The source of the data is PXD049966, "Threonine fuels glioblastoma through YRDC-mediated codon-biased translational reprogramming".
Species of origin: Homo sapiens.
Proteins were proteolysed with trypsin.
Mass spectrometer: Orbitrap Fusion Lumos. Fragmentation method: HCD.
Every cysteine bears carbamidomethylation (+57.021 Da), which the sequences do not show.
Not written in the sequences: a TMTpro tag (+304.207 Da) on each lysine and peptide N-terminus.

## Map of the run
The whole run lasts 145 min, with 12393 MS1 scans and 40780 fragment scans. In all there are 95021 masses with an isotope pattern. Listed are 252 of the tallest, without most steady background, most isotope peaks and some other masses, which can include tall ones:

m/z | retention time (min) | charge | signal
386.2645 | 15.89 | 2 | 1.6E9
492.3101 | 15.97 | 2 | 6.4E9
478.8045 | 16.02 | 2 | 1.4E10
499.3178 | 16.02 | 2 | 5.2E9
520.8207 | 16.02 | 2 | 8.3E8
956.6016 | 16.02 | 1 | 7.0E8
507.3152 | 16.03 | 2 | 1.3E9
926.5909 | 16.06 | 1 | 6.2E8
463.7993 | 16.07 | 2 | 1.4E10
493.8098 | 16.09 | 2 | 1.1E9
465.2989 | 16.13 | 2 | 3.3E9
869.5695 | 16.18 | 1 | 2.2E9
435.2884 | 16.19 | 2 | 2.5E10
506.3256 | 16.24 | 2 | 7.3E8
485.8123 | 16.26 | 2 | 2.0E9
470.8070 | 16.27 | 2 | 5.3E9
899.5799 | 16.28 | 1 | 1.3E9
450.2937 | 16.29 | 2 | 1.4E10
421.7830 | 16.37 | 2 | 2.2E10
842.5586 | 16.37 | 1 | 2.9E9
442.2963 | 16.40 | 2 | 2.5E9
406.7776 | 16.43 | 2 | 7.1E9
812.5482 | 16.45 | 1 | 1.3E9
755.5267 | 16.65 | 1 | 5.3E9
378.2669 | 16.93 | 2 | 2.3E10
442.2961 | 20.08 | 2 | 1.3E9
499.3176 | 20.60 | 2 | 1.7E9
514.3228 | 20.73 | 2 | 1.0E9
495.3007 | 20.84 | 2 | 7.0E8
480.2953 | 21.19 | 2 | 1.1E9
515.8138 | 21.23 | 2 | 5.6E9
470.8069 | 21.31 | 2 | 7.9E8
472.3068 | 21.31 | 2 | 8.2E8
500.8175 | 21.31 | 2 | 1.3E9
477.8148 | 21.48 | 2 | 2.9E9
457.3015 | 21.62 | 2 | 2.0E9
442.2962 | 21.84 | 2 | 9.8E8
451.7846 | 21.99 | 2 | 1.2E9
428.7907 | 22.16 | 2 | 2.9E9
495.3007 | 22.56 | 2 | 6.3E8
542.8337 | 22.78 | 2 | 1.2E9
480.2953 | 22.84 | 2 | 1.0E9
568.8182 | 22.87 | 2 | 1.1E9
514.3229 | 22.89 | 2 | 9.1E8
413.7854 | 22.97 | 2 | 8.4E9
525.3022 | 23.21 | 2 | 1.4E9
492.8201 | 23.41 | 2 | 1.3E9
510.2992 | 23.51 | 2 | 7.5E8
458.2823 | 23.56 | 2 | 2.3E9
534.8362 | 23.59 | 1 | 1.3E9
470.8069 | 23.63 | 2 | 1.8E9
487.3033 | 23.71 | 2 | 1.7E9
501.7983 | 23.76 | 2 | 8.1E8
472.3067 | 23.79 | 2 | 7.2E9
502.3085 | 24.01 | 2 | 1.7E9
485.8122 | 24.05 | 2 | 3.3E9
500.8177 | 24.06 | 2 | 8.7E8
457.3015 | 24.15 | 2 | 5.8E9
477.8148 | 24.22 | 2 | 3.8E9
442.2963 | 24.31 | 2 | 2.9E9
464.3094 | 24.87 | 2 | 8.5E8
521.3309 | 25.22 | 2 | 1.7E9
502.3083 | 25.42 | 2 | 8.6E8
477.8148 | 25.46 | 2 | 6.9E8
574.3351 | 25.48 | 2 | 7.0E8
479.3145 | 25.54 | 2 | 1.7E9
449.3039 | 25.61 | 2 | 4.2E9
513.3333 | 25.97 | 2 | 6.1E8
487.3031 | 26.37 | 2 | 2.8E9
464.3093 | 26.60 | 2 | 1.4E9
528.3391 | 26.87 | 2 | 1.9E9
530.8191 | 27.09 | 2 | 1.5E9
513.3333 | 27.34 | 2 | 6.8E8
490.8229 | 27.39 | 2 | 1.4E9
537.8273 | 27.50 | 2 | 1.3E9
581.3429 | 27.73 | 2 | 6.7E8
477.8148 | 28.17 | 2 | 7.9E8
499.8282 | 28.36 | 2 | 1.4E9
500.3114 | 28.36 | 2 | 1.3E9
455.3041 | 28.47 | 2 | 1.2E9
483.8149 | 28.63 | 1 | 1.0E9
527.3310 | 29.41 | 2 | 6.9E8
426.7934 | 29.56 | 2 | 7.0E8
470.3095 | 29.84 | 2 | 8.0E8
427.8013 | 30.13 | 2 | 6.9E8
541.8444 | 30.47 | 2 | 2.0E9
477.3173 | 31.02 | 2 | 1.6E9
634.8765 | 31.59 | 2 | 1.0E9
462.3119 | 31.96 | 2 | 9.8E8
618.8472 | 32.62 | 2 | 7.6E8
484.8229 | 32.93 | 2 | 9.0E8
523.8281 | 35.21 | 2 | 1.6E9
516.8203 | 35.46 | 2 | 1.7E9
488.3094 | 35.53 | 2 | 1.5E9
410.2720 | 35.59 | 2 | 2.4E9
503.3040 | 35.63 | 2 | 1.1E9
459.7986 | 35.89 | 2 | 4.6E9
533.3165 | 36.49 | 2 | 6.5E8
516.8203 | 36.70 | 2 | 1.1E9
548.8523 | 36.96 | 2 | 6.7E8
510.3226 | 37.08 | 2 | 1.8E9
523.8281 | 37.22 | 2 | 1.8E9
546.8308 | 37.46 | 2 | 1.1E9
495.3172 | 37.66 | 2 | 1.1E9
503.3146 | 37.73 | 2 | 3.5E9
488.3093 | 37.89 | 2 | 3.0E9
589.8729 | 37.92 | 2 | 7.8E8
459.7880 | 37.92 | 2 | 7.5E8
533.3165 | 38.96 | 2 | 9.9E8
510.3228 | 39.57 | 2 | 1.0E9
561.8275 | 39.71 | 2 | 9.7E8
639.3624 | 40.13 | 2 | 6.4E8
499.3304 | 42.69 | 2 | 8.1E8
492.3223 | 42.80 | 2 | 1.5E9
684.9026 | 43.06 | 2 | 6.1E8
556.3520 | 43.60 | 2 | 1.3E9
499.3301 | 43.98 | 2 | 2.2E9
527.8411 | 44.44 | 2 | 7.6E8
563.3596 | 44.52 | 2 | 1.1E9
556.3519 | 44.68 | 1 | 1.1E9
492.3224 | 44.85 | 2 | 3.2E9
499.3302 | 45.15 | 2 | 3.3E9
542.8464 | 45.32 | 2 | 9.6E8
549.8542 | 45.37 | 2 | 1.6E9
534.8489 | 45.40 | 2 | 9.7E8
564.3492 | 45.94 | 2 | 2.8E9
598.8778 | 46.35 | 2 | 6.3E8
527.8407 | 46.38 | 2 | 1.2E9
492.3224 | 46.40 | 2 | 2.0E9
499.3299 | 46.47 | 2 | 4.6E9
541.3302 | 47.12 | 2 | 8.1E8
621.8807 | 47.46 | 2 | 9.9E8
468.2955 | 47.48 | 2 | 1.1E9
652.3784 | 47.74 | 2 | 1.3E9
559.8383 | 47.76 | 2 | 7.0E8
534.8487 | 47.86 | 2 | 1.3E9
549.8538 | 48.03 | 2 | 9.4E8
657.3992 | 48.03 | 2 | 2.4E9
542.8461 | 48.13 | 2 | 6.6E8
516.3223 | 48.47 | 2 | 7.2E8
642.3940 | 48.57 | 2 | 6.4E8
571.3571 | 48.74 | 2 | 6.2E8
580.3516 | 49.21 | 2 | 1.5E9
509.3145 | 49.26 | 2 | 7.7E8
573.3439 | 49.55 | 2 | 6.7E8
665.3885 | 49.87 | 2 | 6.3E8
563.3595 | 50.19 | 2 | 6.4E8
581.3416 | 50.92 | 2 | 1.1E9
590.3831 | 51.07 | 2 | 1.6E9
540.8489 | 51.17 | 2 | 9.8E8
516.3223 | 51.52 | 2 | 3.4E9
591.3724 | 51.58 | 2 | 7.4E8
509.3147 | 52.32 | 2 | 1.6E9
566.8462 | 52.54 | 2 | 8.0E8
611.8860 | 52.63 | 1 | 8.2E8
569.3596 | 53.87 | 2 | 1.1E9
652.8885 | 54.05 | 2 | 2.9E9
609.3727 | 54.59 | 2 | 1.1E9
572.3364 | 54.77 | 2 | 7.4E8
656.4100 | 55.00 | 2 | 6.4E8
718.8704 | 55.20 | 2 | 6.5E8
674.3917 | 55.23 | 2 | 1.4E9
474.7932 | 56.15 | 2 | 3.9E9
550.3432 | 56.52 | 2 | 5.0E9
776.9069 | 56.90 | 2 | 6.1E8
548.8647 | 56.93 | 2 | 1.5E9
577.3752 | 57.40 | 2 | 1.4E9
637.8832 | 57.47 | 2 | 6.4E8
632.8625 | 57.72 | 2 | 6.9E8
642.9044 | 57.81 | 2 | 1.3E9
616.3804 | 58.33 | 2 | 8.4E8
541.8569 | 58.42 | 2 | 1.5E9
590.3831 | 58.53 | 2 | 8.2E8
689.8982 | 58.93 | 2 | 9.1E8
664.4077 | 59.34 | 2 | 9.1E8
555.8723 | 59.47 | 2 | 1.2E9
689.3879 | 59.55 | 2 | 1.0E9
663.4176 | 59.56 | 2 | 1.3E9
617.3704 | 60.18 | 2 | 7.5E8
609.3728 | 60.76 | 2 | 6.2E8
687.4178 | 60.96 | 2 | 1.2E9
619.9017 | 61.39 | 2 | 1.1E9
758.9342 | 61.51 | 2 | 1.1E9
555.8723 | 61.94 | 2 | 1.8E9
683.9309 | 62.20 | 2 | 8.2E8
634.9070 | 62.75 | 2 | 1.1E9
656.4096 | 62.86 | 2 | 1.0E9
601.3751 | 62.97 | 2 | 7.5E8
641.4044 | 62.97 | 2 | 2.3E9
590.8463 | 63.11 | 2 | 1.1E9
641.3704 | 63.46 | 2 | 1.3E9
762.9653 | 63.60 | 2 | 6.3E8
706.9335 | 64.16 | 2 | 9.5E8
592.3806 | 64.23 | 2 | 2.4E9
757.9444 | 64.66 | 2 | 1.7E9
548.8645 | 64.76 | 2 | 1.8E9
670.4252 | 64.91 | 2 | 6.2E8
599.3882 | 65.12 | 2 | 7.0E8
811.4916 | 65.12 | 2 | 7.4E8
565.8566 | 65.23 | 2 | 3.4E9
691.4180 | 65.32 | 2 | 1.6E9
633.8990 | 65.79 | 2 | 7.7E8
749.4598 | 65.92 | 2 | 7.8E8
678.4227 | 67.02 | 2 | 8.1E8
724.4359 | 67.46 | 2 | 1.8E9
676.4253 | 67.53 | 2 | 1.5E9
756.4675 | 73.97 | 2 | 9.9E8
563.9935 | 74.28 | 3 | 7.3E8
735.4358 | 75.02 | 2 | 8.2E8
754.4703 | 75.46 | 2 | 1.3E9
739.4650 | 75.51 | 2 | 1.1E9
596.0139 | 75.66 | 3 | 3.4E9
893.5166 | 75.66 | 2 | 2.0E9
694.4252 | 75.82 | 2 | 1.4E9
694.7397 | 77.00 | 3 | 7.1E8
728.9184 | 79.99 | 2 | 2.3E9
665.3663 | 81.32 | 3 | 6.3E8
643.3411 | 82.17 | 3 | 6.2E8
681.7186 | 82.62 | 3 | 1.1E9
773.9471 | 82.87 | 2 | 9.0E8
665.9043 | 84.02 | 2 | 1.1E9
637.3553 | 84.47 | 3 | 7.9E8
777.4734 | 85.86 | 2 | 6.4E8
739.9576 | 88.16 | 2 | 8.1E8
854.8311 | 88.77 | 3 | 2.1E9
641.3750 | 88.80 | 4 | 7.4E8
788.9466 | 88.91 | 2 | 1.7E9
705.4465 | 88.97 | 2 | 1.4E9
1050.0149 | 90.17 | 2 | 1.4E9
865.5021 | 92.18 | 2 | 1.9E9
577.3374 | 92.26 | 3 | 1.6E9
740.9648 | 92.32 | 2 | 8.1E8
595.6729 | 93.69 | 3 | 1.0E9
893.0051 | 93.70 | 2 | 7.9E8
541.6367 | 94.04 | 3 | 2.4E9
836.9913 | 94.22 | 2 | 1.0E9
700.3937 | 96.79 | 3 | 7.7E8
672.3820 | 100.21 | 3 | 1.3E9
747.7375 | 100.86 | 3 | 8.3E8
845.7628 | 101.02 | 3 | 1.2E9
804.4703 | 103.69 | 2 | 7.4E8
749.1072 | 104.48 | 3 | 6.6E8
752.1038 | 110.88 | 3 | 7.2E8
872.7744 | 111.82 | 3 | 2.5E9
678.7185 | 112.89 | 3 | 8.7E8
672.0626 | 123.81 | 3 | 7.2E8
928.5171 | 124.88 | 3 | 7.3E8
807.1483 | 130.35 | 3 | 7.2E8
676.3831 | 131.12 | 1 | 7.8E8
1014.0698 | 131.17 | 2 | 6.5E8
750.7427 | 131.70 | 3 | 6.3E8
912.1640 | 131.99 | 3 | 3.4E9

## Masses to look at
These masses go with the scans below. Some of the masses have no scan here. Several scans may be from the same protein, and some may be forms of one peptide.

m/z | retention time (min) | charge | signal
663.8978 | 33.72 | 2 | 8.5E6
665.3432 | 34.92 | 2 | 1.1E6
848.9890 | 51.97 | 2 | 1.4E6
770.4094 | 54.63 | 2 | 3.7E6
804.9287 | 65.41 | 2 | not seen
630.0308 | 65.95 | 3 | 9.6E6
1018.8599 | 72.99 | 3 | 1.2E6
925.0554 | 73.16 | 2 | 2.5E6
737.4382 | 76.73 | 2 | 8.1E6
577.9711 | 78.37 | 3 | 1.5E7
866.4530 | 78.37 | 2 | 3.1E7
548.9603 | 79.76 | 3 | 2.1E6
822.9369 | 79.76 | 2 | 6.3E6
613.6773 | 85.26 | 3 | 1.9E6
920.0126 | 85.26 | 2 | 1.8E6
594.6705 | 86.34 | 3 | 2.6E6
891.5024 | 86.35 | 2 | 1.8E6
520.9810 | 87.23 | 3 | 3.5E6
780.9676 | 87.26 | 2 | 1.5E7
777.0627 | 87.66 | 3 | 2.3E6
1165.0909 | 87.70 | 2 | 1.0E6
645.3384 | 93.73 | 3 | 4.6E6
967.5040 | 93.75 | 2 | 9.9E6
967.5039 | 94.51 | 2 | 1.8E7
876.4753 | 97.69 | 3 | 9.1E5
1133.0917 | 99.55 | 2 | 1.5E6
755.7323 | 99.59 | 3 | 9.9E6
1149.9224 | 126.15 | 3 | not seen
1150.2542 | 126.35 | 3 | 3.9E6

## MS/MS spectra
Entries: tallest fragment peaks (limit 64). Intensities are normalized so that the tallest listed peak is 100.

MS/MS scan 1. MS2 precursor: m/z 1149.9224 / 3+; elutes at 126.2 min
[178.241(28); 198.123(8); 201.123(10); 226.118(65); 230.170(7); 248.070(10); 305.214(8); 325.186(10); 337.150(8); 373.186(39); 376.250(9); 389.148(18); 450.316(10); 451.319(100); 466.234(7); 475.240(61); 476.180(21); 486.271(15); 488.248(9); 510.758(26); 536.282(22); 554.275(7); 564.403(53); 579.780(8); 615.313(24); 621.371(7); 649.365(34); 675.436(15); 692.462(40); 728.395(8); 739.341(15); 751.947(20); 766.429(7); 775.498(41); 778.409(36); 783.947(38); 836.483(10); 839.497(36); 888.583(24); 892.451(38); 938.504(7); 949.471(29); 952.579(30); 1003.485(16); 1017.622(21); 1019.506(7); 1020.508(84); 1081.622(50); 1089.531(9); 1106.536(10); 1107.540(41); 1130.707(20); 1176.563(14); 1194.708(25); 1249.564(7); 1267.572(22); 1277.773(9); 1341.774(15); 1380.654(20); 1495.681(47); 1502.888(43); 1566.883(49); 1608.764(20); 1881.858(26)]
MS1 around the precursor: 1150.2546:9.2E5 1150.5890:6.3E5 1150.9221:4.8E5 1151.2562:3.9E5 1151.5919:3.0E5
Fragment matches: y_1 +K (451.319), y_2 +L (564.403), y_3 +Q (692.462), y_4 +M[+15.9949] (839.497), y_5 +L (952.579), y_6 +E (1081.622), y_7 +L (1194.708), y_8 +F (1341.774), y_10 +PQ (1566.883), y_10^2+ (783.947), b_1 +A (376.250), b_2 +C (536.282), b_3 +I (649.365), b_4 +E (778.409), b_5 +N (892.451), b_6 +G (949.471), b_7 +A (1020.508), b_8 +S (1107.540), b_9 +C (1267.572), b_10 +I (1380.654), b_11 +D (1495.681), b_12 +I (1608.764), b_15 +SGE (1881.858), y_3-17 (675.436), y_4-64 (775.498), y_5-64 (888.583), y_6-64 (1017.622), y_7-64 (1130.707), y_8-64 (1277.773), y_10-64 (1502.888), y_10-64^2+ (751.947), b_7-17 (1003.485), b_8-18 (1089.531), b_9-18 (1249.564), a_3 (621.371), int PQ-28 (198.123), int IS (201.123), int PQ (226.118), int SC (248.070), int PQF (373.186), int CID (389.148), int SCID (476.180), int PQFL (486.271), int PQFLE (615.313), int PQFLEL (728.395), cleaved tag (305.214)
Rank 1: ACIENGASCIDISGEPQFLELM[+15.9949]QLK
Assignment confidence: high, 99%
Source protein: Saccharopine dehydrogenase-like oxidoreductase (SCCPDH, Q8NBX0)

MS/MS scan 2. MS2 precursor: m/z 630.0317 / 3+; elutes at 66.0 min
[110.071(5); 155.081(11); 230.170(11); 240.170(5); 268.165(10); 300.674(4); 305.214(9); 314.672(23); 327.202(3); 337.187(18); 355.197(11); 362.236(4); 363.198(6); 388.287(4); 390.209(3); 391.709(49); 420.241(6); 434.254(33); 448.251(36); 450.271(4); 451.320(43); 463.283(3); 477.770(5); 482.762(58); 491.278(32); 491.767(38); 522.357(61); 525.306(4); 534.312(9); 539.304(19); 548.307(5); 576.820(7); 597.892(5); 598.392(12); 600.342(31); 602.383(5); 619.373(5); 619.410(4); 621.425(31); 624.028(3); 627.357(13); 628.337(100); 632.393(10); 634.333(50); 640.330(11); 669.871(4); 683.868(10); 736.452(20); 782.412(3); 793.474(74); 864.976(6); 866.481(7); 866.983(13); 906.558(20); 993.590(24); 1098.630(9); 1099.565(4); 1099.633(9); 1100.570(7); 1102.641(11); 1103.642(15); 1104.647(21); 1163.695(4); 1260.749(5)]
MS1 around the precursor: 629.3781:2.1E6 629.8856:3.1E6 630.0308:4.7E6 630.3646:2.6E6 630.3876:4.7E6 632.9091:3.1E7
Fragment matches: y_1 +K (451.320), y_2 +A (522.357), y_3 +V (621.425), y_4 +D (736.452), y_5 +G (793.474), y_6 +I (906.558), y_7 +S (993.590), y_9 +GL (1163.695), y_10 +P (1260.749), b_1 +G (362.236), b_2 +E (491.278), b_3 +H (628.337), b_3^2+ (314.672), b_4^2+ +P (363.198), b_5 +G (782.412), b_5^2+ (391.709), b_6^2+ +L (448.251), b_7^2+ +S (491.767), b_8^2+ +I (548.307), b_9^2+ +G (576.820), b_10^2+ +D (634.333), b_11^2+ +V (683.868), b_7-18^2+ (482.762), b_8-18^2+ (539.304), a_2 (463.283), a_3 (600.342), parent-18^3+ (624.028), int PG (155.081), int PGL (268.165), int PGLS (355.197), int PGLSIG (525.306), Imm-H (110.071), cleaved tag (305.214)
Rank 1: GEHPGLSIGDVAK
Assignment confidence: high, 99%
Source protein: High mobility group protein B1 (HMGB1, P09429) (or a close relative)

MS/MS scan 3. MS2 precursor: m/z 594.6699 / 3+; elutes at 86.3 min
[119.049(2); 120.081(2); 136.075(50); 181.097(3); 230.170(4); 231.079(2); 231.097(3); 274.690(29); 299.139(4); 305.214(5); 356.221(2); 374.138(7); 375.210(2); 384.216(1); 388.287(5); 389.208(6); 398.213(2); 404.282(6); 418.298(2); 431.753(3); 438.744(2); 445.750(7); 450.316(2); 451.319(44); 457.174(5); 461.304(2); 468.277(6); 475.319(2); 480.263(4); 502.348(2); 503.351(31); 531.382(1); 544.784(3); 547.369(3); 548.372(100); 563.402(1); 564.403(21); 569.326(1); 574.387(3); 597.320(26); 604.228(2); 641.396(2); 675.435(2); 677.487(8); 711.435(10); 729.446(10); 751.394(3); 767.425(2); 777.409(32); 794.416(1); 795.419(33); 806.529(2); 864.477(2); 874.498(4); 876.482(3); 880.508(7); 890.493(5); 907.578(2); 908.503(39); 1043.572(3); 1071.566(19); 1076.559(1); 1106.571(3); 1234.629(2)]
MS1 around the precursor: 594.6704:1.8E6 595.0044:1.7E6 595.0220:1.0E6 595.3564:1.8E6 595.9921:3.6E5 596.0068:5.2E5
Fragment matches: y_1 +K (451.319), y_2 +P (548.372), y_2^2+ (274.690), y_3 +Y (711.435), y_3^2+ (356.221), y_4 +Y (874.498), b_1 +Y (468.277), b_2 +E (597.320), b_4 +PT (795.419), b_5 +I (908.503), b_6 +Y (1071.566), b_7 +Y (1234.629), b_4-18 (777.409), b_5-18 (890.493), a_2 (569.326), a_4 (767.425), a_5 (880.508), a_6 (1043.572), Imm-Y (136.075), cleaved tag (305.214)
Rank 1: YEPTIYYPK
Assignment confidence: high, 99%
Source protein: NAD(P)H-hydrate epimerase (NAXE, Q8NCW5)

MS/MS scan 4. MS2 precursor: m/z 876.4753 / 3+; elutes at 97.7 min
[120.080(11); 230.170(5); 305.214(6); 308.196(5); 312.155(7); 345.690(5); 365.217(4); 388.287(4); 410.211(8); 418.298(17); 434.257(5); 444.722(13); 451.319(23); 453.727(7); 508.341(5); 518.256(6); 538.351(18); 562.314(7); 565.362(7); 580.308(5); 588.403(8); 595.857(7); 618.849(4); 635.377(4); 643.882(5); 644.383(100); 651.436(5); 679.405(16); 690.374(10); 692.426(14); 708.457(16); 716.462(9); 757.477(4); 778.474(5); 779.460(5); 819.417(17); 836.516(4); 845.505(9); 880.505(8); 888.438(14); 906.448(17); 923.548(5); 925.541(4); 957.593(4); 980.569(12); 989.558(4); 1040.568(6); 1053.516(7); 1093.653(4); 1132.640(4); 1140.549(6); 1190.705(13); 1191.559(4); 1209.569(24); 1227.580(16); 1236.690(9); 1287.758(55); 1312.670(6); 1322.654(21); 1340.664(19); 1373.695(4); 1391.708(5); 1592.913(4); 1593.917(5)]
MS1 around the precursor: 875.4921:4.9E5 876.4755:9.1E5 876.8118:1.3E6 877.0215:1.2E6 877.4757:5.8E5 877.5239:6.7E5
Fragment matches: y_1 +K (451.319), y_2 +S (538.351), y_3 +L (651.436), y_4 +G (708.457), y_5 +Q (836.516), y_6 +S (923.548), y_7 +G (980.569), y_8 +L (1093.653), y_9 +P (1190.705), y_9^2+ (595.857), y_10 +P (1287.758), y_10^2+ (644.383), b_1 +E (434.257), b_2 +Q (562.314), b_3 +Q (690.374), b_4 +E (819.417), b_5 +S (906.448), b_6 +F (1053.516), b_7 +S (1140.549), b_8 +S (1227.580), b_9 +L (1340.664), y_10-18^2+ (635.377), b_5-18 (888.438), b_8-18 (1209.569), b_9-18 (1322.654), a_9 (1312.670), int LPP (308.196), int PPLG (365.217), int PPLGSQ (580.308), Imm-F (120.080), cleaved tag (305.214)
Rank 1: EQQESFSSLPPLGSQGLSK
Assignment confidence: high, 99%
Source protein: Microtubule cross-linking factor 2 (MTCL2, O94964)
Probably co-isolated: IPEISIQDM[+15.9949]TAQVTSPSGK [z=3] - y_2 (508.341), y_4 (692.426), b_4 (757.477), y_5 (779.460), y_6 (880.505), b_6 (957.593)

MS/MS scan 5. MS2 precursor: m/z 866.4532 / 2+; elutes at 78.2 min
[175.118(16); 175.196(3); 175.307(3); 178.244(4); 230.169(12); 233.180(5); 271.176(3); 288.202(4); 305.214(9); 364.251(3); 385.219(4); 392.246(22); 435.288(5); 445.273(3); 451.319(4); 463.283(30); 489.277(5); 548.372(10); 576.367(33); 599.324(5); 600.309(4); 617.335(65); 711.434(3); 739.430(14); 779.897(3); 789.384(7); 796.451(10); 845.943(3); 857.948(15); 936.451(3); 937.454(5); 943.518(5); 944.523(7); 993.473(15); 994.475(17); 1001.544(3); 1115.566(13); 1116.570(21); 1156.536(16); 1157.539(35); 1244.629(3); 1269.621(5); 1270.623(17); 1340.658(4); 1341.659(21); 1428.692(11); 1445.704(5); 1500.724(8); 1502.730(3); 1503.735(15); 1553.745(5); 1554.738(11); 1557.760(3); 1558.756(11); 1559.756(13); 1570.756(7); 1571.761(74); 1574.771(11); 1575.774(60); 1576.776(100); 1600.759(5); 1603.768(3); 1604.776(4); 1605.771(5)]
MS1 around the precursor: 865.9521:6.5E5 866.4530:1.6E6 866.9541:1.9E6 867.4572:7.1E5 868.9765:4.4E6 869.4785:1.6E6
Fragment matches: y_1 +R (175.118), y_2 +L (288.202), y_4 +SN (489.277), y_5 +Q (617.335), y_7 +GD (789.384), y_8 +F (936.451), y_9 +G (993.473), y_10 +Y (1156.536), y_11 +I (1269.621), y_12 +A (1340.658), b_1 +S (392.246), b_2 +A (463.283), b_3 +I (576.367), b_4 +Y (739.430), b_5 +G (796.451), b_6 +F (943.518), b_8 +GD (1115.566), y_2-17 (271.176), y_3-17 (385.219), y_5-18 (599.324), y_5-17 (600.309), b_2-18 (445.273), a_1 (364.251), a_2 (435.288), a_3 (548.372), a_4 (711.434), cleaved tag (305.214), y_9 isotope (994.475)
Rank 1: SAIYGFGDQSNLR
Assignment confidence: high, 99%
Source protein: Saccharopine dehydrogenase-like oxidoreductase (SCCPDH, Q8NBX0)

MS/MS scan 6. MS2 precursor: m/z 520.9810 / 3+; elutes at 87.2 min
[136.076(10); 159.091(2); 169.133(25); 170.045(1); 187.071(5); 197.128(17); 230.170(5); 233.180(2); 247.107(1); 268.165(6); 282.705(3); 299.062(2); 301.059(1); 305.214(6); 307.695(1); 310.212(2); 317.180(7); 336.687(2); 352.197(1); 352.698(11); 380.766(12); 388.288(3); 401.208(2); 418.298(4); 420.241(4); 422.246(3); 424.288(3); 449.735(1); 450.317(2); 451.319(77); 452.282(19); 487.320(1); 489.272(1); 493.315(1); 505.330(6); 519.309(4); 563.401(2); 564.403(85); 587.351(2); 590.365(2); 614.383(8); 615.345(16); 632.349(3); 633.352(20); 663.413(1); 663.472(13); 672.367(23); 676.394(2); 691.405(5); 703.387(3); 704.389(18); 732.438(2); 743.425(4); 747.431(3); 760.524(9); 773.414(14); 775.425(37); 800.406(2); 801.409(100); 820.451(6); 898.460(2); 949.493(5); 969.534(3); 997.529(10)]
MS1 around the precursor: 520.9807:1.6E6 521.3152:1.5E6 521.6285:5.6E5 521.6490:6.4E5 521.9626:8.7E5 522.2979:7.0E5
Fragment matches: y_1 +K (451.319), y_2 +I (564.403), y_2^2+ (282.705), y_3 +V (663.472), y_4 +P (760.524), y_4^2+ (380.766), b_1 +F (452.282), b_2 +Y (615.345), b_3 +G (672.367), b_4 +E (801.409), b_5 +P (898.460), b_6 +V (997.529), a_1 (424.288), a_2 (587.351), a_4 (773.414), a_6 (969.534), int PV-28 (169.133), int GE (187.071), int PV (197.128), int PVI (310.212), Imm-Y (136.076), cleaved tag (305.214)
Rank 1: FYGEPVIK
Assignment confidence: high, 99%
Source protein: Saccharopine dehydrogenase-like oxidoreductase (SCCPDH, Q8NBX0)

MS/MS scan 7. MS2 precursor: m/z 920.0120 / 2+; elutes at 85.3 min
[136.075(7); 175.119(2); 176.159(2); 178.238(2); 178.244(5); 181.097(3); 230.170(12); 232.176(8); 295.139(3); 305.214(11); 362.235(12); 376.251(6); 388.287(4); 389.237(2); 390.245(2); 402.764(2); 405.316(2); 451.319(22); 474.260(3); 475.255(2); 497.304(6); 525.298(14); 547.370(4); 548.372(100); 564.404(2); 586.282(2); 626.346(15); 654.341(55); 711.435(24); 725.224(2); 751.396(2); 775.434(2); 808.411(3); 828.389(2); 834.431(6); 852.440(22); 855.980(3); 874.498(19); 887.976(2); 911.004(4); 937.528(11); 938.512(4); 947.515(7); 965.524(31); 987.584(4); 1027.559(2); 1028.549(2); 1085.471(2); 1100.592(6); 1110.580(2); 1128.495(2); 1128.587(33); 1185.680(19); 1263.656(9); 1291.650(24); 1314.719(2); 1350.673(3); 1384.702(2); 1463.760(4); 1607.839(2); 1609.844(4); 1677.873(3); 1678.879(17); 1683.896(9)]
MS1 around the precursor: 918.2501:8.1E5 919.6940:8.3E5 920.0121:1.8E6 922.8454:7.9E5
Relative to scan 3, the neutral mass is about 57.02 Da heavier. The peaks in common include scan 3's y_1, y_2, y_3 and y_4. Moved by the same mass: that scan's b_1 to 525.298 (b_2 here), b_2 to 654.341 (b_3 here), b_4 to 852.440 (b_5 here), b_5 to 965.524 (b_6 here), b_6 to 1128.587 (b_7 here).
Fragment matches: y_1 +K (451.319), y_2 +P (548.372), y_3 +Y (711.435), y_4 +Y (874.498), y_5 +I (987.584), y_7 +PT (1185.680), y_8 +E (1314.719), b_1 +G (362.235), b_2 +Y (525.298), b_3 +E (654.341), b_4 +P (751.396), b_5 +T (852.440), b_6 +I (965.524), b_7 +Y (1128.587), b_8 +Y (1291.650), b_5-18 (834.431), b_6-18 (947.515), b_7-18 (1110.580), a_2 (497.304), a_3 (626.346), a_6 (937.528), a_7 (1100.592), a_8 (1263.656), parent-18^2+ (911.004), int PTIY (475.255), Imm-Y (136.075), cleaved tag (305.214)
Rank 1: GYEPTIYYPK
Assignment confidence: high, 99%
Source protein: NAD(P)H-hydrate epimerase (NAXE, Q8NCW5)

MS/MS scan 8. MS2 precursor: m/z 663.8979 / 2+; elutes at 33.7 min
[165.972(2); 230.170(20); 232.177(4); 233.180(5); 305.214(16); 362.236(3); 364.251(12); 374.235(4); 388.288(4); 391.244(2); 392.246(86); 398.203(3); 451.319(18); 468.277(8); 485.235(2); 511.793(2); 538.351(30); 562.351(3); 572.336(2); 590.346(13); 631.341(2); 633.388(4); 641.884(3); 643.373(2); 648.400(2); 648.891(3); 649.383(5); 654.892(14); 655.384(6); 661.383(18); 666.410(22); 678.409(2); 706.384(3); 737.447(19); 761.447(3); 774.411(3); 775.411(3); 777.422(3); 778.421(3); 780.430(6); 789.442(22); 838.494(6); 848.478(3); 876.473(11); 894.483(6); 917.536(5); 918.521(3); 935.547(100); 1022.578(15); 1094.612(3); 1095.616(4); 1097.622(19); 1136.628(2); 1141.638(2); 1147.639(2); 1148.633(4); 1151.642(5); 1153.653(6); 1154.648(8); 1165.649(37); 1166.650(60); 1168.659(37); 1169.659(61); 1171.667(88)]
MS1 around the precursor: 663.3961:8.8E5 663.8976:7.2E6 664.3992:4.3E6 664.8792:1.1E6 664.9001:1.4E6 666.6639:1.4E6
Fragment matches: y_1 +K (451.319), y_2 +S (538.351), y_3 +Q (666.410), y_4 +A (737.447), y_5 +T (838.494), y_6 +P (935.547), y_6^2+ (468.277), b_1 +S (392.246), b_3 +PT (590.346), b_4 +A (661.383), b_5 +Q (789.442), b_6 +S (876.473), y_3-18 (648.400), y_3-17 (649.383), y_6-18 (917.536), y_6-17 (918.521), b_3-18 (572.336), b_4-18 (643.373), a_1 (364.251), a_3 (562.351), a_4 (633.388), a_5 (761.447), a_6 (848.478), parent-18^2+ (654.892), parent-17^2+ (655.384), int PTAQ (398.203), int PTAQS (485.235), cleaved tag (305.214)
Rank 1: SPTAQSK
Assignment confidence: high, 99%
Source protein: Roundabout homolog 1 (ROBO1, Q9Y6N7)

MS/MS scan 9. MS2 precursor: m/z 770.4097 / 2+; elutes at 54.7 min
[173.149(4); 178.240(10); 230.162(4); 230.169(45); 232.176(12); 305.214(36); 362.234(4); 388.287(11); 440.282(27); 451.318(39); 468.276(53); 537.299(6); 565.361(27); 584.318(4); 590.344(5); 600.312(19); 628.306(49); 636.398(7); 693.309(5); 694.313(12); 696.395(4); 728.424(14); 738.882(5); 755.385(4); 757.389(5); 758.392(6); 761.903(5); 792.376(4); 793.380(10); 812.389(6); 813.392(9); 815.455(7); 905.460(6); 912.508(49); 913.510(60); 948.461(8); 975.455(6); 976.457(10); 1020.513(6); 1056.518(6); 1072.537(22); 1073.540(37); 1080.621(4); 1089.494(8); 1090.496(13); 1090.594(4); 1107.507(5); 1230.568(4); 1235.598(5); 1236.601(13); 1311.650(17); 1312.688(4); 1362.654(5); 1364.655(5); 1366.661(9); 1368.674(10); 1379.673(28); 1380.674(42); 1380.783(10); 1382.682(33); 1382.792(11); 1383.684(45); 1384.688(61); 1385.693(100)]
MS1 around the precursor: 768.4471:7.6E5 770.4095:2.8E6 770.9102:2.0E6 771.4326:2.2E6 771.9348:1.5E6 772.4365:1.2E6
Fragment matches: y_1 +K (451.318), y_2 +N (565.361), y_3 +Y (728.424), y_4 +S (815.455), y_5 +P (912.508), y_6 +C (1072.537), b_1 +Y (468.276), b_2 +C (628.306), b_4 +PS (812.389), b_5 +Y (975.455), b_6 +N (1089.494), a_1 (440.282), a_2 (600.312), cleaved tag (305.214)
Rank 1: YCPSYNK
Assignment confidence: high, 99%
Source protein: Abasic site processing protein HMCES (HMCES, Q96FZ2)

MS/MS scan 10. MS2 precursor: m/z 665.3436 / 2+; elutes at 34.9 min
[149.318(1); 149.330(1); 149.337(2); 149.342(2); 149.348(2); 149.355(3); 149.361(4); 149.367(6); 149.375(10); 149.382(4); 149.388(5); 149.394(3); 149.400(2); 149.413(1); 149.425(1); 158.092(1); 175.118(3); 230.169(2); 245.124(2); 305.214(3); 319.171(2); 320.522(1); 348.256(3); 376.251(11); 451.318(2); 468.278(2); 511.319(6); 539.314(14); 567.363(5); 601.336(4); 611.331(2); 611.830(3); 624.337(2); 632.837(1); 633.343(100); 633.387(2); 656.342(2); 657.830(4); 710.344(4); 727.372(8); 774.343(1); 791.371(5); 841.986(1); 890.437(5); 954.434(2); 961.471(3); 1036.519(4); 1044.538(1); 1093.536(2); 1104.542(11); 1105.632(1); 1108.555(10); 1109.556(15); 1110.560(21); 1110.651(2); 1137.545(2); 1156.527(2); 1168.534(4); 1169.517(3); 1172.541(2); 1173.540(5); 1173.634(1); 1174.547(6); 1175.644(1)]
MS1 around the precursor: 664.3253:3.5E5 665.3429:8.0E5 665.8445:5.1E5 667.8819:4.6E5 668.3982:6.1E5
Fragment matches: y_1 +R (175.118), y_7 (791.371), y_8 +Y (954.434), b_1 +A (376.251), b_2 +Y (539.314), y_1-17 (158.092), y_2-17 (245.124), y_7-64 (727.372), y_7-17 (774.343), y_8-64 (890.437), b_8-18 (1137.545), a_1 (348.256), a_2 (511.319), parent-64^2+ (633.343), parent-18^2+ (656.342), cleaved tag (305.214)
Rank 1: AYPPTSM[+15.9949]SR
Assignment confidence: fairly high, 90%
Source protein: NAD(P)H-hydrate epimerase (NAXE, Q8NCW5)

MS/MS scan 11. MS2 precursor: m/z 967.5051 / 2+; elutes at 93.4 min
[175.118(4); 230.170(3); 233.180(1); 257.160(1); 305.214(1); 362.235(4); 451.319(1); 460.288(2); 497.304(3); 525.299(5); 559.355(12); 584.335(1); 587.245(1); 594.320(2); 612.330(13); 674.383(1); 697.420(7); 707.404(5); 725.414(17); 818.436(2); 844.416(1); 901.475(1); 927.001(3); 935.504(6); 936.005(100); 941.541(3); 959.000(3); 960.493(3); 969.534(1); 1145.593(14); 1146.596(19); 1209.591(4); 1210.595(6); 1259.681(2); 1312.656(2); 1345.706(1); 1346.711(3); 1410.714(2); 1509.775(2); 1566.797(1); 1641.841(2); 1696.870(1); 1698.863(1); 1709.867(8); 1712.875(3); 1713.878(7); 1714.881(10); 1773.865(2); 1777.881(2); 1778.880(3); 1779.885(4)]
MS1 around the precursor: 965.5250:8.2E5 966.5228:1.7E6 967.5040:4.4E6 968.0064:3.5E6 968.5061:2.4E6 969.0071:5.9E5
Fragment matches: y_1 +R (175.118), y_4 +SVV (460.288), y_5 +V (559.355), y_6 +D (674.383), y_8 +GS (818.436), y_11 +PFM[+15.9949] (1209.591), b_1 +G (362.235), b_2 +Y (525.299), b_3 +S (612.330), b_4 +I (725.414), b_6 +PF (969.534), y_2-17 (257.160), y_9-64 (901.475), y_11-64 (1145.593), y_13-64 (1345.706), b_3-18 (594.320), b_4-18 (707.404), b_11-64 (1410.714), a_2 (497.304), a_3 (584.335), a_4 (697.420), a_6 (941.541), parent-64^2+ (935.504), cleaved tag (305.214), y_11 isotope (1210.595)
Rank 1: GYSIPFM[+15.9949]GSDVSVVR
Assignment confidence: high, 99%
Source protein: Saccharopine dehydrogenase-like oxidoreductase (SCCPDH, Q8NBX0)

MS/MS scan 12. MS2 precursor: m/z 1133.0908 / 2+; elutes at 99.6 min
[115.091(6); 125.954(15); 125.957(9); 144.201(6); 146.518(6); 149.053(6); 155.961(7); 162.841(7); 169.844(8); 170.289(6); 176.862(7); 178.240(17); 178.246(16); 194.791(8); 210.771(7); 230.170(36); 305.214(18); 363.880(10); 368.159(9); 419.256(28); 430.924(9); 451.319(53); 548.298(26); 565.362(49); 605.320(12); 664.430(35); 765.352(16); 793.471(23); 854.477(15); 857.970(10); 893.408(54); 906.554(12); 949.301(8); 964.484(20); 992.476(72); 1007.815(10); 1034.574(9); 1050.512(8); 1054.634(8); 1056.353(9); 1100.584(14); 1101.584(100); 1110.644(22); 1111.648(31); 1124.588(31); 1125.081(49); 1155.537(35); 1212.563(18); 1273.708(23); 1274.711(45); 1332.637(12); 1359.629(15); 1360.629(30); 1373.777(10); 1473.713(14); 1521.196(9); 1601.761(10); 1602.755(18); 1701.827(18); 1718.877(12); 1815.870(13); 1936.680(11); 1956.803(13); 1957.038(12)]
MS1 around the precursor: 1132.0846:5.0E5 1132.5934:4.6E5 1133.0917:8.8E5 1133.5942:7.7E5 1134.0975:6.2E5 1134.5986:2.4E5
Fragment matches: y_1 +K (451.319), y_2 +N (565.362), y_3 +V (664.430), y_4 +E (793.471), y_5 +L (906.554), y_7 +GF (1110.644), y_8 +Y (1273.708), b_1 +N (419.256), b_2 +E (548.298), b_3 +G (605.320), b_4 +C (765.352), b_5 +Q (893.408), b_6 +V (992.476), b_7 +Y (1155.537), b_8 +G (1212.563), b_9 +F (1359.629), b_11 +LE (1601.761), a_6 (964.484), parent-17^2+ (1124.588), int YGF (368.159), cleaved tag (305.214), parent-17^2+ isotope (1125.081), b_11 isotope (1602.755)
Rank 1: NEGCQVYGFLEVNK
Assignment confidence: high, 99%
Source protein: Endoplasmic reticulum-Golgi intermediate compartment protein 3 (ERGIC3, Q9Y282)

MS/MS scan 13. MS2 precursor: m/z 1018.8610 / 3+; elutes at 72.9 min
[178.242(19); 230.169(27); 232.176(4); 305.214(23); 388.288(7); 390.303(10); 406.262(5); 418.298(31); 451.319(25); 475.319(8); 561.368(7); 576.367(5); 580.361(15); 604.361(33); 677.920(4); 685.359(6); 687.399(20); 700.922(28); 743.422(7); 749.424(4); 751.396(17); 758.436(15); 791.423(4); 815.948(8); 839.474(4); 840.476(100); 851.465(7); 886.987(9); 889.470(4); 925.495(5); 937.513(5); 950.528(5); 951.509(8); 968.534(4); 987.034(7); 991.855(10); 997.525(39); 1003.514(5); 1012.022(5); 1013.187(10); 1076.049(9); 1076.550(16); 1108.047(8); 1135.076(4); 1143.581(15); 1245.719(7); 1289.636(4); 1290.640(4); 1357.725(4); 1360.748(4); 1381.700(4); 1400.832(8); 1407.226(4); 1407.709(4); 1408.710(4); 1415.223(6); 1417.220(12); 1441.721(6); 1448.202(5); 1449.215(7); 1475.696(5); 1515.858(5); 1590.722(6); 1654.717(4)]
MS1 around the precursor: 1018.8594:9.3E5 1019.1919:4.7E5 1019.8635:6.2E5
Fragment matches: y_1 +K (451.319), y_2 +E (580.361), y_3 +Y (743.422), y_4 +P (840.476), y_5 +Q (968.534), y_6 +K (1400.832), y_6^2+ (700.922), y_7 +D (1515.858), y_7^2+ (758.436), y_8^2+ +D (815.948), y_9^2+ +A (851.465), y_10^2+ +A (886.987), y_11^2+ +T (937.513), b_1 +L (418.298), b_2 +G (475.319), b_3 +E (604.361), b_4 +M[+15.9949] (751.396), b_12 (1654.717), b_14^2+ +KQ (1108.047), y_5-18 (950.528), y_5-17 (951.509), y_7-18^2+ (749.424), y_14-18^2+ (1143.581), b_4-64 (687.399), b_5-64 (889.470), b_6-64 (1003.514), b_9-64 (1289.636), b_11-64 (1475.696), b_12-64 (1590.722), a_1 (390.303), a_3 (576.367), parent-64^3+ (997.525), parent-17^3+ (1013.187), int KQ (561.368), int DDKQ (791.423), cleaved tag (305.214), b_9-64 isotope (1290.640)
Rank 1: LGEM[+15.9949]W[+15.9949]NNTAADDKQPYEK
Assignment confidence: medium, 70%
Other possibilities: another sequence or form (very low, 30%)
Source protein: High mobility group protein B1 (HMGB1, P09429), if the peptide is right

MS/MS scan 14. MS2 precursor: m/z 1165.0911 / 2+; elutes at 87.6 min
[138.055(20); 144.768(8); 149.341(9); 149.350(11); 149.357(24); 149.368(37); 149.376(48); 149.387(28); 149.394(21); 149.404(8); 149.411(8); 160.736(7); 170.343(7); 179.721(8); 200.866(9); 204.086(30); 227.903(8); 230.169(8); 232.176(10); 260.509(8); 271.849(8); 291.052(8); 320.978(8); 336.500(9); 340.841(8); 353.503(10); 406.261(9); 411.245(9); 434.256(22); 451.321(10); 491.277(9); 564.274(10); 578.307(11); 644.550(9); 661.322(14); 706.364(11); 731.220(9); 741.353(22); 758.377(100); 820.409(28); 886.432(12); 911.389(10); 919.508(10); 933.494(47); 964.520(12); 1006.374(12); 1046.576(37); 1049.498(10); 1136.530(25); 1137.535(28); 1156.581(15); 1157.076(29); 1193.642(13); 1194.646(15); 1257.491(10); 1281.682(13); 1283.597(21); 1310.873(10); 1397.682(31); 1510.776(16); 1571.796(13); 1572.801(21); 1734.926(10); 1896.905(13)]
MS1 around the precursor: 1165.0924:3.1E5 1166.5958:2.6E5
Fragment matches: y_5 (564.274), y_6 +P (661.322), y_7 +P (758.377), y_8 +Q (886.432), y_9 +Y (1049.498), y_10 +S (1136.530), y_11 +F (1283.597), b_1 +E (434.256), b_2 +G (491.277), b_3 +S (578.307), b_4 +Q (706.364), b_5 +N (820.409), b_6 +L (933.494), b_7 +L (1046.576), b_8 +F (1193.642), b_11 +SYQ (1571.796), y_7-17 (741.353), a_1 (406.261), parent-17^2+ (1156.581), y_10 isotope (1137.535), parent-17^2+ isotope (1157.076), b_8 isotope (1194.646), b_11 isotope (1572.801)
Rank 1: EGSQNLLFSYQPPQSSSR
Assignment confidence: high, 99%
Source protein: Roundabout homolog 1 (ROBO1, Q9Y6N7)

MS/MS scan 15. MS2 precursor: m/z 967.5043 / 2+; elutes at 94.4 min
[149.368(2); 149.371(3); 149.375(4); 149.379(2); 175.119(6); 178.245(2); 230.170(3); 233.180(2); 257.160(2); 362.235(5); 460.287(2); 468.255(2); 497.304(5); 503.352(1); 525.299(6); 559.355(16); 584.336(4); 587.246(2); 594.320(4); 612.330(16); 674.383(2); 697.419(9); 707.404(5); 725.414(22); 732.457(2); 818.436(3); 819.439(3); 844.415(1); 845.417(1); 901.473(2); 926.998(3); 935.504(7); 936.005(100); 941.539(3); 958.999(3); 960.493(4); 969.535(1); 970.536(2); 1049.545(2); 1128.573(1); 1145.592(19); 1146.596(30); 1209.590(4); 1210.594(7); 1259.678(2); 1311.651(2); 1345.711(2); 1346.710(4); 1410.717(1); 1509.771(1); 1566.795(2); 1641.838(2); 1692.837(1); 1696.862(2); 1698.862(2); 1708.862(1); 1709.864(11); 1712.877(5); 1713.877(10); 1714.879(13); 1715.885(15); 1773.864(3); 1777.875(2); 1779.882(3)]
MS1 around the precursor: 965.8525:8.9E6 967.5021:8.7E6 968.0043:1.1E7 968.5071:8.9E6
Same precursor as scan 11. Shared peaks include that scan's b_4, b_6, y_1, y_4, y_5, y_6, y_8 and y_11.
Fragment matches: y_1 +R (175.119), y_4 +SVV (460.287), y_5 +V (559.355), y_6 +D (674.383), y_8 +GS (818.436), y_11 +PFM[+15.9949] (1209.590), b_1 +G (362.235), b_2 +Y (525.299), b_3 +S (612.330), b_4 +I (725.414), b_6 +PF (969.535), y_2-17 (257.160), y_9-64 (901.473), y_11-64 (1145.592), y_13-64 (1345.711), b_3-18 (594.320), b_4-18 (707.404), b_10-64 (1311.651), b_11-64 (1410.717), a_2 (497.304), a_3 (584.336), a_4 (697.419), a_6 (941.539), parent-64^2+ (935.504), parent-17^2+ (958.999), y_8 isotope (819.439), b_6 isotope (970.536)
Rank 1: GYSIPFM[+15.9949]GSDVSVVR
Assignment confidence: high, 99%
Source protein: Saccharopine dehydrogenase-like oxidoreductase (SCCPDH, Q8NBX0)

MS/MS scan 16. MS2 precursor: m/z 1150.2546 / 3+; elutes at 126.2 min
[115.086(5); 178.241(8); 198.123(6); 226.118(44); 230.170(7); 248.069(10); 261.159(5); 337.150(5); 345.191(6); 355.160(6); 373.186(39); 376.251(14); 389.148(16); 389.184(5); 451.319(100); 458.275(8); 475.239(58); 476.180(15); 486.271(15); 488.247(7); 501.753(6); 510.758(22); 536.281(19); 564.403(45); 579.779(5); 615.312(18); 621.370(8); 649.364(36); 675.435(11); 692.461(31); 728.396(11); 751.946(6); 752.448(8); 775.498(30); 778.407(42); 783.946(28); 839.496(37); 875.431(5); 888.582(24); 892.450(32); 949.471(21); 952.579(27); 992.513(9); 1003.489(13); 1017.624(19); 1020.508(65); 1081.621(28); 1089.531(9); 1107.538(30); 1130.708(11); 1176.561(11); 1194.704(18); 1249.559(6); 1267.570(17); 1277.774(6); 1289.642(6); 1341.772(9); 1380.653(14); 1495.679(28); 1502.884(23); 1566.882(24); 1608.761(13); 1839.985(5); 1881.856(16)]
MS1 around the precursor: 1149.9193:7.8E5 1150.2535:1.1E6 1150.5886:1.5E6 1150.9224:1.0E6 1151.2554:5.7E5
Fragment matches: y_1 +K (451.319), y_2 +L (564.403), y_3 +Q (692.461), y_4 +M[+15.9949] (839.496), y_5 +L (952.579), y_6 +E (1081.621), y_7 +L (1194.704), y_8 +F (1341.772), y_10 +PQ (1566.882), y_10^2+ (783.946), y_13 +SGE (1839.985), b_1 +A (376.251), b_2 +C (536.281), b_3 +I (649.364), b_4 +E (778.407), b_5 +N (892.450), b_6 +G (949.471), b_7 +A (1020.508), b_8 +S (1107.538), b_9 +C (1267.570), b_10 +I (1380.653), b_11 +D (1495.679), b_12 +I (1608.761), b_15 +SGE (1881.856), y_3-17 (675.435), y_4-64 (775.498), y_5-64 (888.582), y_6-64 (1017.624), y_7-64 (1130.708), y_8-64 (1277.774), y_10-64 (1502.884), y_10-64^2+ (751.946), b_5-17 (875.431), b_7-17 (1003.489), b_8-18 (1089.531), b_9-18 (1249.559), a_3 (621.370), a_7 (992.513), int PQ-28 (198.123), int PQ (226.118), int SC (248.069), int FL (261.159), int EPQ-18 (337.150), int EPQ (355.160), int PQF (373.186), int CID (389.148), int LM[+15.9949]Q (389.184), int SCID (476.180), int PQFL (486.271), int PQFLE (615.312), int PQFLEL (728.396), y_10-64^2+ isotope (752.448)
Rank 1: ACIENGASCIDISGEPQFLELM[+15.9949]QLK with an M+1 precursor
Assignment confidence: high, 99%
Source protein: Saccharopine dehydrogenase-like oxidoreductase (SCCPDH, Q8NBX0)

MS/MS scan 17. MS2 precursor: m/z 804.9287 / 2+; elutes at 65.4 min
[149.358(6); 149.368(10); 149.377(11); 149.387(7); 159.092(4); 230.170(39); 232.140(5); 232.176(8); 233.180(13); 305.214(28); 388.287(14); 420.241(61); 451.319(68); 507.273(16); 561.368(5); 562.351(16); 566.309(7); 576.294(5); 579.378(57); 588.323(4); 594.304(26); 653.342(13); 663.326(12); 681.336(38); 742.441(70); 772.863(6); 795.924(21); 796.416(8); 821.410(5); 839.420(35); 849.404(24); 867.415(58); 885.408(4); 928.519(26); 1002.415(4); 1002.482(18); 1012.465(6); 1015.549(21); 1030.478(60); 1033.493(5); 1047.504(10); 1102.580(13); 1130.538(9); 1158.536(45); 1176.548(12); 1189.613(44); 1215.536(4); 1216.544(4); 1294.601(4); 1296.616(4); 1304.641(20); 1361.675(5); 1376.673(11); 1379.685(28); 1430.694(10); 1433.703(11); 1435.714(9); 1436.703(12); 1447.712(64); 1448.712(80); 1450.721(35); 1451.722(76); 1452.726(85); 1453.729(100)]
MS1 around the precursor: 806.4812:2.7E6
Fragment matches: y_1 +K (451.319), y_2 +Q (579.378), y_3 +Y (742.441), y_4 +W (928.519), y_5 +S (1015.549), y_6 +S (1102.580), y_7 +S (1189.613), b_1 +D (420.241), b_2 +S (507.273), b_3 +S (594.304), b_4 +S (681.336), b_5 +W (867.415), b_6 +Y (1030.478), b_7 +Q (1158.536), y_2-18 (561.368), y_2-17 (562.351), b_3-18 (576.294), b_4-18 (663.326), b_5-18 (849.404), b_6-18 (1012.465), a_3 (566.309), a_4 (653.342), a_5 (839.420), a_6 (1002.482), a_7 (1130.538), parent-18^2+ (795.924), parent-17^2+ (796.416), Imm-W (159.092), cleaved tag (305.214)
Rank 1: DSSSWYQK
Assignment confidence: high, 99%
Source protein: Inositol polyphosphate 5-phosphatase OCRL (OCRL, Q01968)

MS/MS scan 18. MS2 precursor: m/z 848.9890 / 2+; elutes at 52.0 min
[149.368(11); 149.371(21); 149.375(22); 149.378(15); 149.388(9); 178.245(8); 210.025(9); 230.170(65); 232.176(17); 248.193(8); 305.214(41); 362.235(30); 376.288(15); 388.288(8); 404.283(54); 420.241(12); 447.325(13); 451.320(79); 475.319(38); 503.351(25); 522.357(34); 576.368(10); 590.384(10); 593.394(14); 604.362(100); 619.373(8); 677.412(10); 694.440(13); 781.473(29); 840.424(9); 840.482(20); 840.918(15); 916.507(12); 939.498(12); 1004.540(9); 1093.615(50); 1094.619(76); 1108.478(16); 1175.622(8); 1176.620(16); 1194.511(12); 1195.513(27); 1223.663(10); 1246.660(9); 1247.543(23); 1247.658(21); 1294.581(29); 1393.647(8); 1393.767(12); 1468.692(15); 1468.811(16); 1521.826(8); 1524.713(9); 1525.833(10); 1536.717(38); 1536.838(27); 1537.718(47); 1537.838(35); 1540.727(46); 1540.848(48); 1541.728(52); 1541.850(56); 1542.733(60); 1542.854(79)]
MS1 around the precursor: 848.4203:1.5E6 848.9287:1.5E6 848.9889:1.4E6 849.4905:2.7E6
Fragment matches: y_1 +K (451.320), y_2 +A (522.357), y_3 +A (593.394), y_4 +T (694.440), y_5 +S (781.473), y_8 +PSQ (1093.615), b_1 +G (362.235), b_2 +L (475.319), b_3 +E (604.362), b_6 +PSQ (916.507), b_9 +STA (1175.622), b_10 +A (1246.660), y_4-17 (677.412), a_2 (447.325), a_3 (576.368), parent-17^2+ (840.482), cleaved tag (305.214)
Rank 1: GLEPSQSTAAK
Assignment confidence: high, 99%
Source protein: ATP-dependent RNA helicase DDX24 (DDX24, Q9GZR7)

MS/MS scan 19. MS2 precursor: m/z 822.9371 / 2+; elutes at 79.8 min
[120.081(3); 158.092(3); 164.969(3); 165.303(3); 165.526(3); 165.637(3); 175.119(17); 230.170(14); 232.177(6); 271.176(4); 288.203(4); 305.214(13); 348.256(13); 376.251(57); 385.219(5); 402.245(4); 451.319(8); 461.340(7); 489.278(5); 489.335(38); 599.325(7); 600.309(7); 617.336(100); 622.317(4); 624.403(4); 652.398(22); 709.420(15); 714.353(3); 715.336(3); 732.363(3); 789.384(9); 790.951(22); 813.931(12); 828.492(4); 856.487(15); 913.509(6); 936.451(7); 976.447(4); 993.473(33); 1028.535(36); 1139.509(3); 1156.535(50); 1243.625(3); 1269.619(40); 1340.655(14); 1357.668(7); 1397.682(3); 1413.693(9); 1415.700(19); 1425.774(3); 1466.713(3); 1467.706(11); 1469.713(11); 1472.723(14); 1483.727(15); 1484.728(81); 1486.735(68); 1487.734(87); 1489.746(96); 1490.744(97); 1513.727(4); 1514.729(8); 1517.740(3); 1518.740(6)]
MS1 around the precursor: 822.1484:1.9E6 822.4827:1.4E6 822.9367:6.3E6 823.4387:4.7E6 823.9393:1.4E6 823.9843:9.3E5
Against scan 5, this peptide measures about 87.03 Da lighter. Recurring here: that scan's y_2, y_4, y_5, y_7, y_8, y_9, y_10 and y_11. Moved by the same mass: scan 5's b_2 to 376.251 (b_1 here), b_3 to 489.335 (b_2 here), b_4 to 652.398 (b_3 here), b_5 to 709.420 (b_4 here), b_6 to 856.487 (b_5 here).
Fragment matches: y_1 +R (175.119), y_2 +L (288.203), y_3 +N (402.245), y_4 +S (489.278), y_5 +Q (617.336), y_6 +D (732.363), y_7 +G (789.384), y_8 +F (936.451), y_9 +G (993.473), y_10 +Y (1156.535), y_11 +I (1269.619), b_1 +A (376.251), b_2 +I (489.335), b_3 +Y (652.398), b_4 +G (709.420), b_5 +F (856.487), b_6 +G (913.509), b_7 +D (1028.535), b_9 +QS (1243.625), b_10 +N (1357.668), y_1-17 (158.092), y_2-17 (271.176), y_3-17 (385.219), y_5-18 (599.325), y_5-17 (600.309), y_6-18 (714.353), y_6-17 (715.336), y_9-17 (976.447), y_10-17 (1139.509), a_1 (348.256), a_2 (461.340), a_3 (624.403), a_5 (828.492), parent-18^2+ (813.931), Imm-F (120.081), cleaved tag (305.214)
Rank 1: AIYGFGDQSNLR
Assignment confidence: high, 99%
Source protein: Saccharopine dehydrogenase-like oxidoreductase (SCCPDH, Q8NBX0)

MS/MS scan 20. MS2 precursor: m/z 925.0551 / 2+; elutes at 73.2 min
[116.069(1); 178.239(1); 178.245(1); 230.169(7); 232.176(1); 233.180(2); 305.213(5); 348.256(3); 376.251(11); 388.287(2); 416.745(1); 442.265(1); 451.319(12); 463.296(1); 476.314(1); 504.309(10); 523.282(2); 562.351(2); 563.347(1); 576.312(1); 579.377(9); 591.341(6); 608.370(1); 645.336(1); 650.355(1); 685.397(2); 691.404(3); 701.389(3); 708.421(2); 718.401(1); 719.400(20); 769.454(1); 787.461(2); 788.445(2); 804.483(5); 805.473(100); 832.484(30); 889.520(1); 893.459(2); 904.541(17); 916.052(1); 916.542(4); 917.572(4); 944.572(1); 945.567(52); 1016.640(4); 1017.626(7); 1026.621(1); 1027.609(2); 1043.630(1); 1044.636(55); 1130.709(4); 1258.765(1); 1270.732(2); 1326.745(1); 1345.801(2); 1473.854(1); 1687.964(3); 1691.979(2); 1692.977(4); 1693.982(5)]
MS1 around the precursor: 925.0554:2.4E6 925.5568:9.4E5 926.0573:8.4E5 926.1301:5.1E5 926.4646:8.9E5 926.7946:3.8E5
Fragment matches: y_1 +K (451.319), y_2 +Q (579.377), y_3 +E (708.421), y_4 +P (805.473), y_5 +V (904.541), y_6 +L (1017.626), y_7 +L (1130.709), y_8 +Q (1258.765), y_9 +S (1345.801), y_10 +Q (1473.854), b_1 +A (376.251), b_2 +Q (504.309), b_3 +S (591.341), b_4 +Q (719.400), b_5 +L (832.484), b_6 +L (945.567), b_7 +V (1044.636), b_9 +PE (1270.732), y_2-17 (562.351), y_4-18 (787.461), y_4-17 (788.445), b_4-18 (701.389), b_7-18 (1026.621), b_7-17 (1027.609), a_1 (348.256), a_2 (476.314), a_3 (563.347), a_4 (691.404), a_5 (804.483), a_6 (917.572), a_7 (1016.640), parent-18^2+ (916.052), parent-17^2+ (916.542), int SQLL (442.265), cleaved tag (305.213)
Rank 1: AQSQLLVPEQK
Assignment confidence: high, 99%
Source protein: Inositol polyphosphate 5-phosphatase OCRL (OCRL, Q01968)

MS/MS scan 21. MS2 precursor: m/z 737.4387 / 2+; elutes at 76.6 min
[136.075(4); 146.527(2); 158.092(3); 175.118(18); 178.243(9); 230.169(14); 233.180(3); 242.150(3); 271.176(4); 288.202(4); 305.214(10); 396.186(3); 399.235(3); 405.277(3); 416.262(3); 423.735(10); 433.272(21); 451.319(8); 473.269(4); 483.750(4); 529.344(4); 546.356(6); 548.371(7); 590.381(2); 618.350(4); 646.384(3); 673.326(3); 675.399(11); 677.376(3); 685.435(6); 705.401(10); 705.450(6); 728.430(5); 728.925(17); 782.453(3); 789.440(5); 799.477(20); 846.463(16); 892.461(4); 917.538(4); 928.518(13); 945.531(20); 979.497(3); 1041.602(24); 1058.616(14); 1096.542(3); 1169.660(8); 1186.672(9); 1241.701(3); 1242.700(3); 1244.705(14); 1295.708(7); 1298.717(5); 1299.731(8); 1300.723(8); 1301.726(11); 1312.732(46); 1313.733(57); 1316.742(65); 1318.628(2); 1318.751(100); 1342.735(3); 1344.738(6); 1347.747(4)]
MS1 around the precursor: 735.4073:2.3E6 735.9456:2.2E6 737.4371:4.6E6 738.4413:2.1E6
Fragment matches: y_1 +R (175.118), y_2 +I (288.202), y_3 +Q (416.262), y_4 +L (529.344), y_6 +GV (685.435), y_7 +N (799.477), y_8 +E (928.518), y_9 +L (1041.602), b_1 +Q (433.272), b_2 +L (546.356), b_3 +E (675.399), b_4 +N (789.440), b_5 +G (846.463), b_6 +V (945.531), b_7 +L (1058.616), b_8 +Q (1186.672), y_1-17 (158.092), y_2-17 (271.176), y_3-17 (399.235), y_7-17 (782.453), a_1 (405.277), a_6 (917.538), parent-18^2+ (728.430), parent-17^2+ (728.925), cleaved tag (305.214)
Rank 1: QLENGVLQIR
Assignment confidence: high, 99%
Source protein: Roundabout homolog 1 (ROBO1, Q9Y6N7)

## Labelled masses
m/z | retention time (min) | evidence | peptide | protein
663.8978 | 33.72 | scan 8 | SPTAQSK | ROBO1
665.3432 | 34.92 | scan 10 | AYPPTSM[+15.9949]SR | NAXE
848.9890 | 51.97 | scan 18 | GLEPSQSTAAK | DDX24
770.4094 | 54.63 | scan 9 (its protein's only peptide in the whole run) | YCPSYNK | HMCES (rests on one peptide)
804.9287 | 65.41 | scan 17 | DSSSWYQK | OCRL
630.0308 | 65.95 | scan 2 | GEHPGLSIGDVAK | HMGB1 (or a close relative)
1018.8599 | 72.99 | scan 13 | LGEM[+15.9949]W[+15.9949]NNTAADDKQPYEK (uncertain) | HMGB1, if the peptide is right
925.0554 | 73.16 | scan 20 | AQSQLLVPEQK | OCRL
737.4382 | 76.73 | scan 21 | QLENGVLQIR | ROBO1
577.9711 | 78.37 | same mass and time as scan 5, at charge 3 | SAIYGFGDQSNLR | SCCPDH
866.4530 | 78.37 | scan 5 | SAIYGFGDQSNLR | SCCPDH
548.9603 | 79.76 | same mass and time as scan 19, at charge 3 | AIYGFGDQSNLR | SCCPDH
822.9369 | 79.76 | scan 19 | AIYGFGDQSNLR | SCCPDH
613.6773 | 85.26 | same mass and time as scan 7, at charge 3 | GYEPTIYYPK | NAXE
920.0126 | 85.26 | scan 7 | GYEPTIYYPK | NAXE
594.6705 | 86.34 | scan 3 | YEPTIYYPK | NAXE
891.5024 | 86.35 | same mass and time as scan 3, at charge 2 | YEPTIYYPK | NAXE
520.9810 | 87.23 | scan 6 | FYGEPVIK | SCCPDH
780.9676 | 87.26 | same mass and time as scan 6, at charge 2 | FYGEPVIK | SCCPDH
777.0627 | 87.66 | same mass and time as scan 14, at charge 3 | EGSQNLLFSYQPPQSSSR | ROBO1
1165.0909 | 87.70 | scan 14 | EGSQNLLFSYQPPQSSSR | ROBO1
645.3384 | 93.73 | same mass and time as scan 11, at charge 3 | GYSIPFM[+15.9949]GSDVSVVR | SCCPDH
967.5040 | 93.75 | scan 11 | GYSIPFM[+15.9949]GSDVSVVR | SCCPDH
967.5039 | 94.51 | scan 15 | GYSIPFM[+15.9949]GSDVSVVR | SCCPDH
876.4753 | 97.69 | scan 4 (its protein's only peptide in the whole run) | EQQESFSSLPPLGSQGLSK | MTCL2 (rests on one peptide)
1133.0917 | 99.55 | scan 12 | NEGCQVYGFLEVNK | ERGIC3
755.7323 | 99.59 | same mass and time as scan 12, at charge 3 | NEGCQVYGFLEVNK | ERGIC3
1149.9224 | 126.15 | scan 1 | ACIENGASCIDISGEPQFLELM[+15.9949]QLK | SCCPDH
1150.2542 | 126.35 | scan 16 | ACIENGASCIDISGEPQFLELM[+15.9949]QLK with an M+1 precursor | SCCPDH

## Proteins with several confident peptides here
- Scans 1, 5, 6, 11, 15, 16 and 19: 5 peptides of Saccharopine dehydrogenase-like oxidoreductase (SCCPDH, Q8NBX0). These scans cover residues 104-136, 199-211 and 243-257 of its 429 residues.
- Scans 3, 7 and 10: 3 peptides of NAD(P)H-hydrate epimerase (NAXE, Q8NCW5). These scans cover residues 98-106 and 135-144 of its 288 residues.
- Scans 8, 14 and 21: 3 peptides of Roundabout homolog 1 (ROBO1, Q9Y6N7). These scans cover residues 387-404, 504-513 and 1492-1498 of its 1651 residues.
- Scans 17 and 20: 2 peptides of Inositol polyphosphate 5-phosphatase OCRL (OCRL, Q01968). These scans cover residues 117-135 of its 901 residues.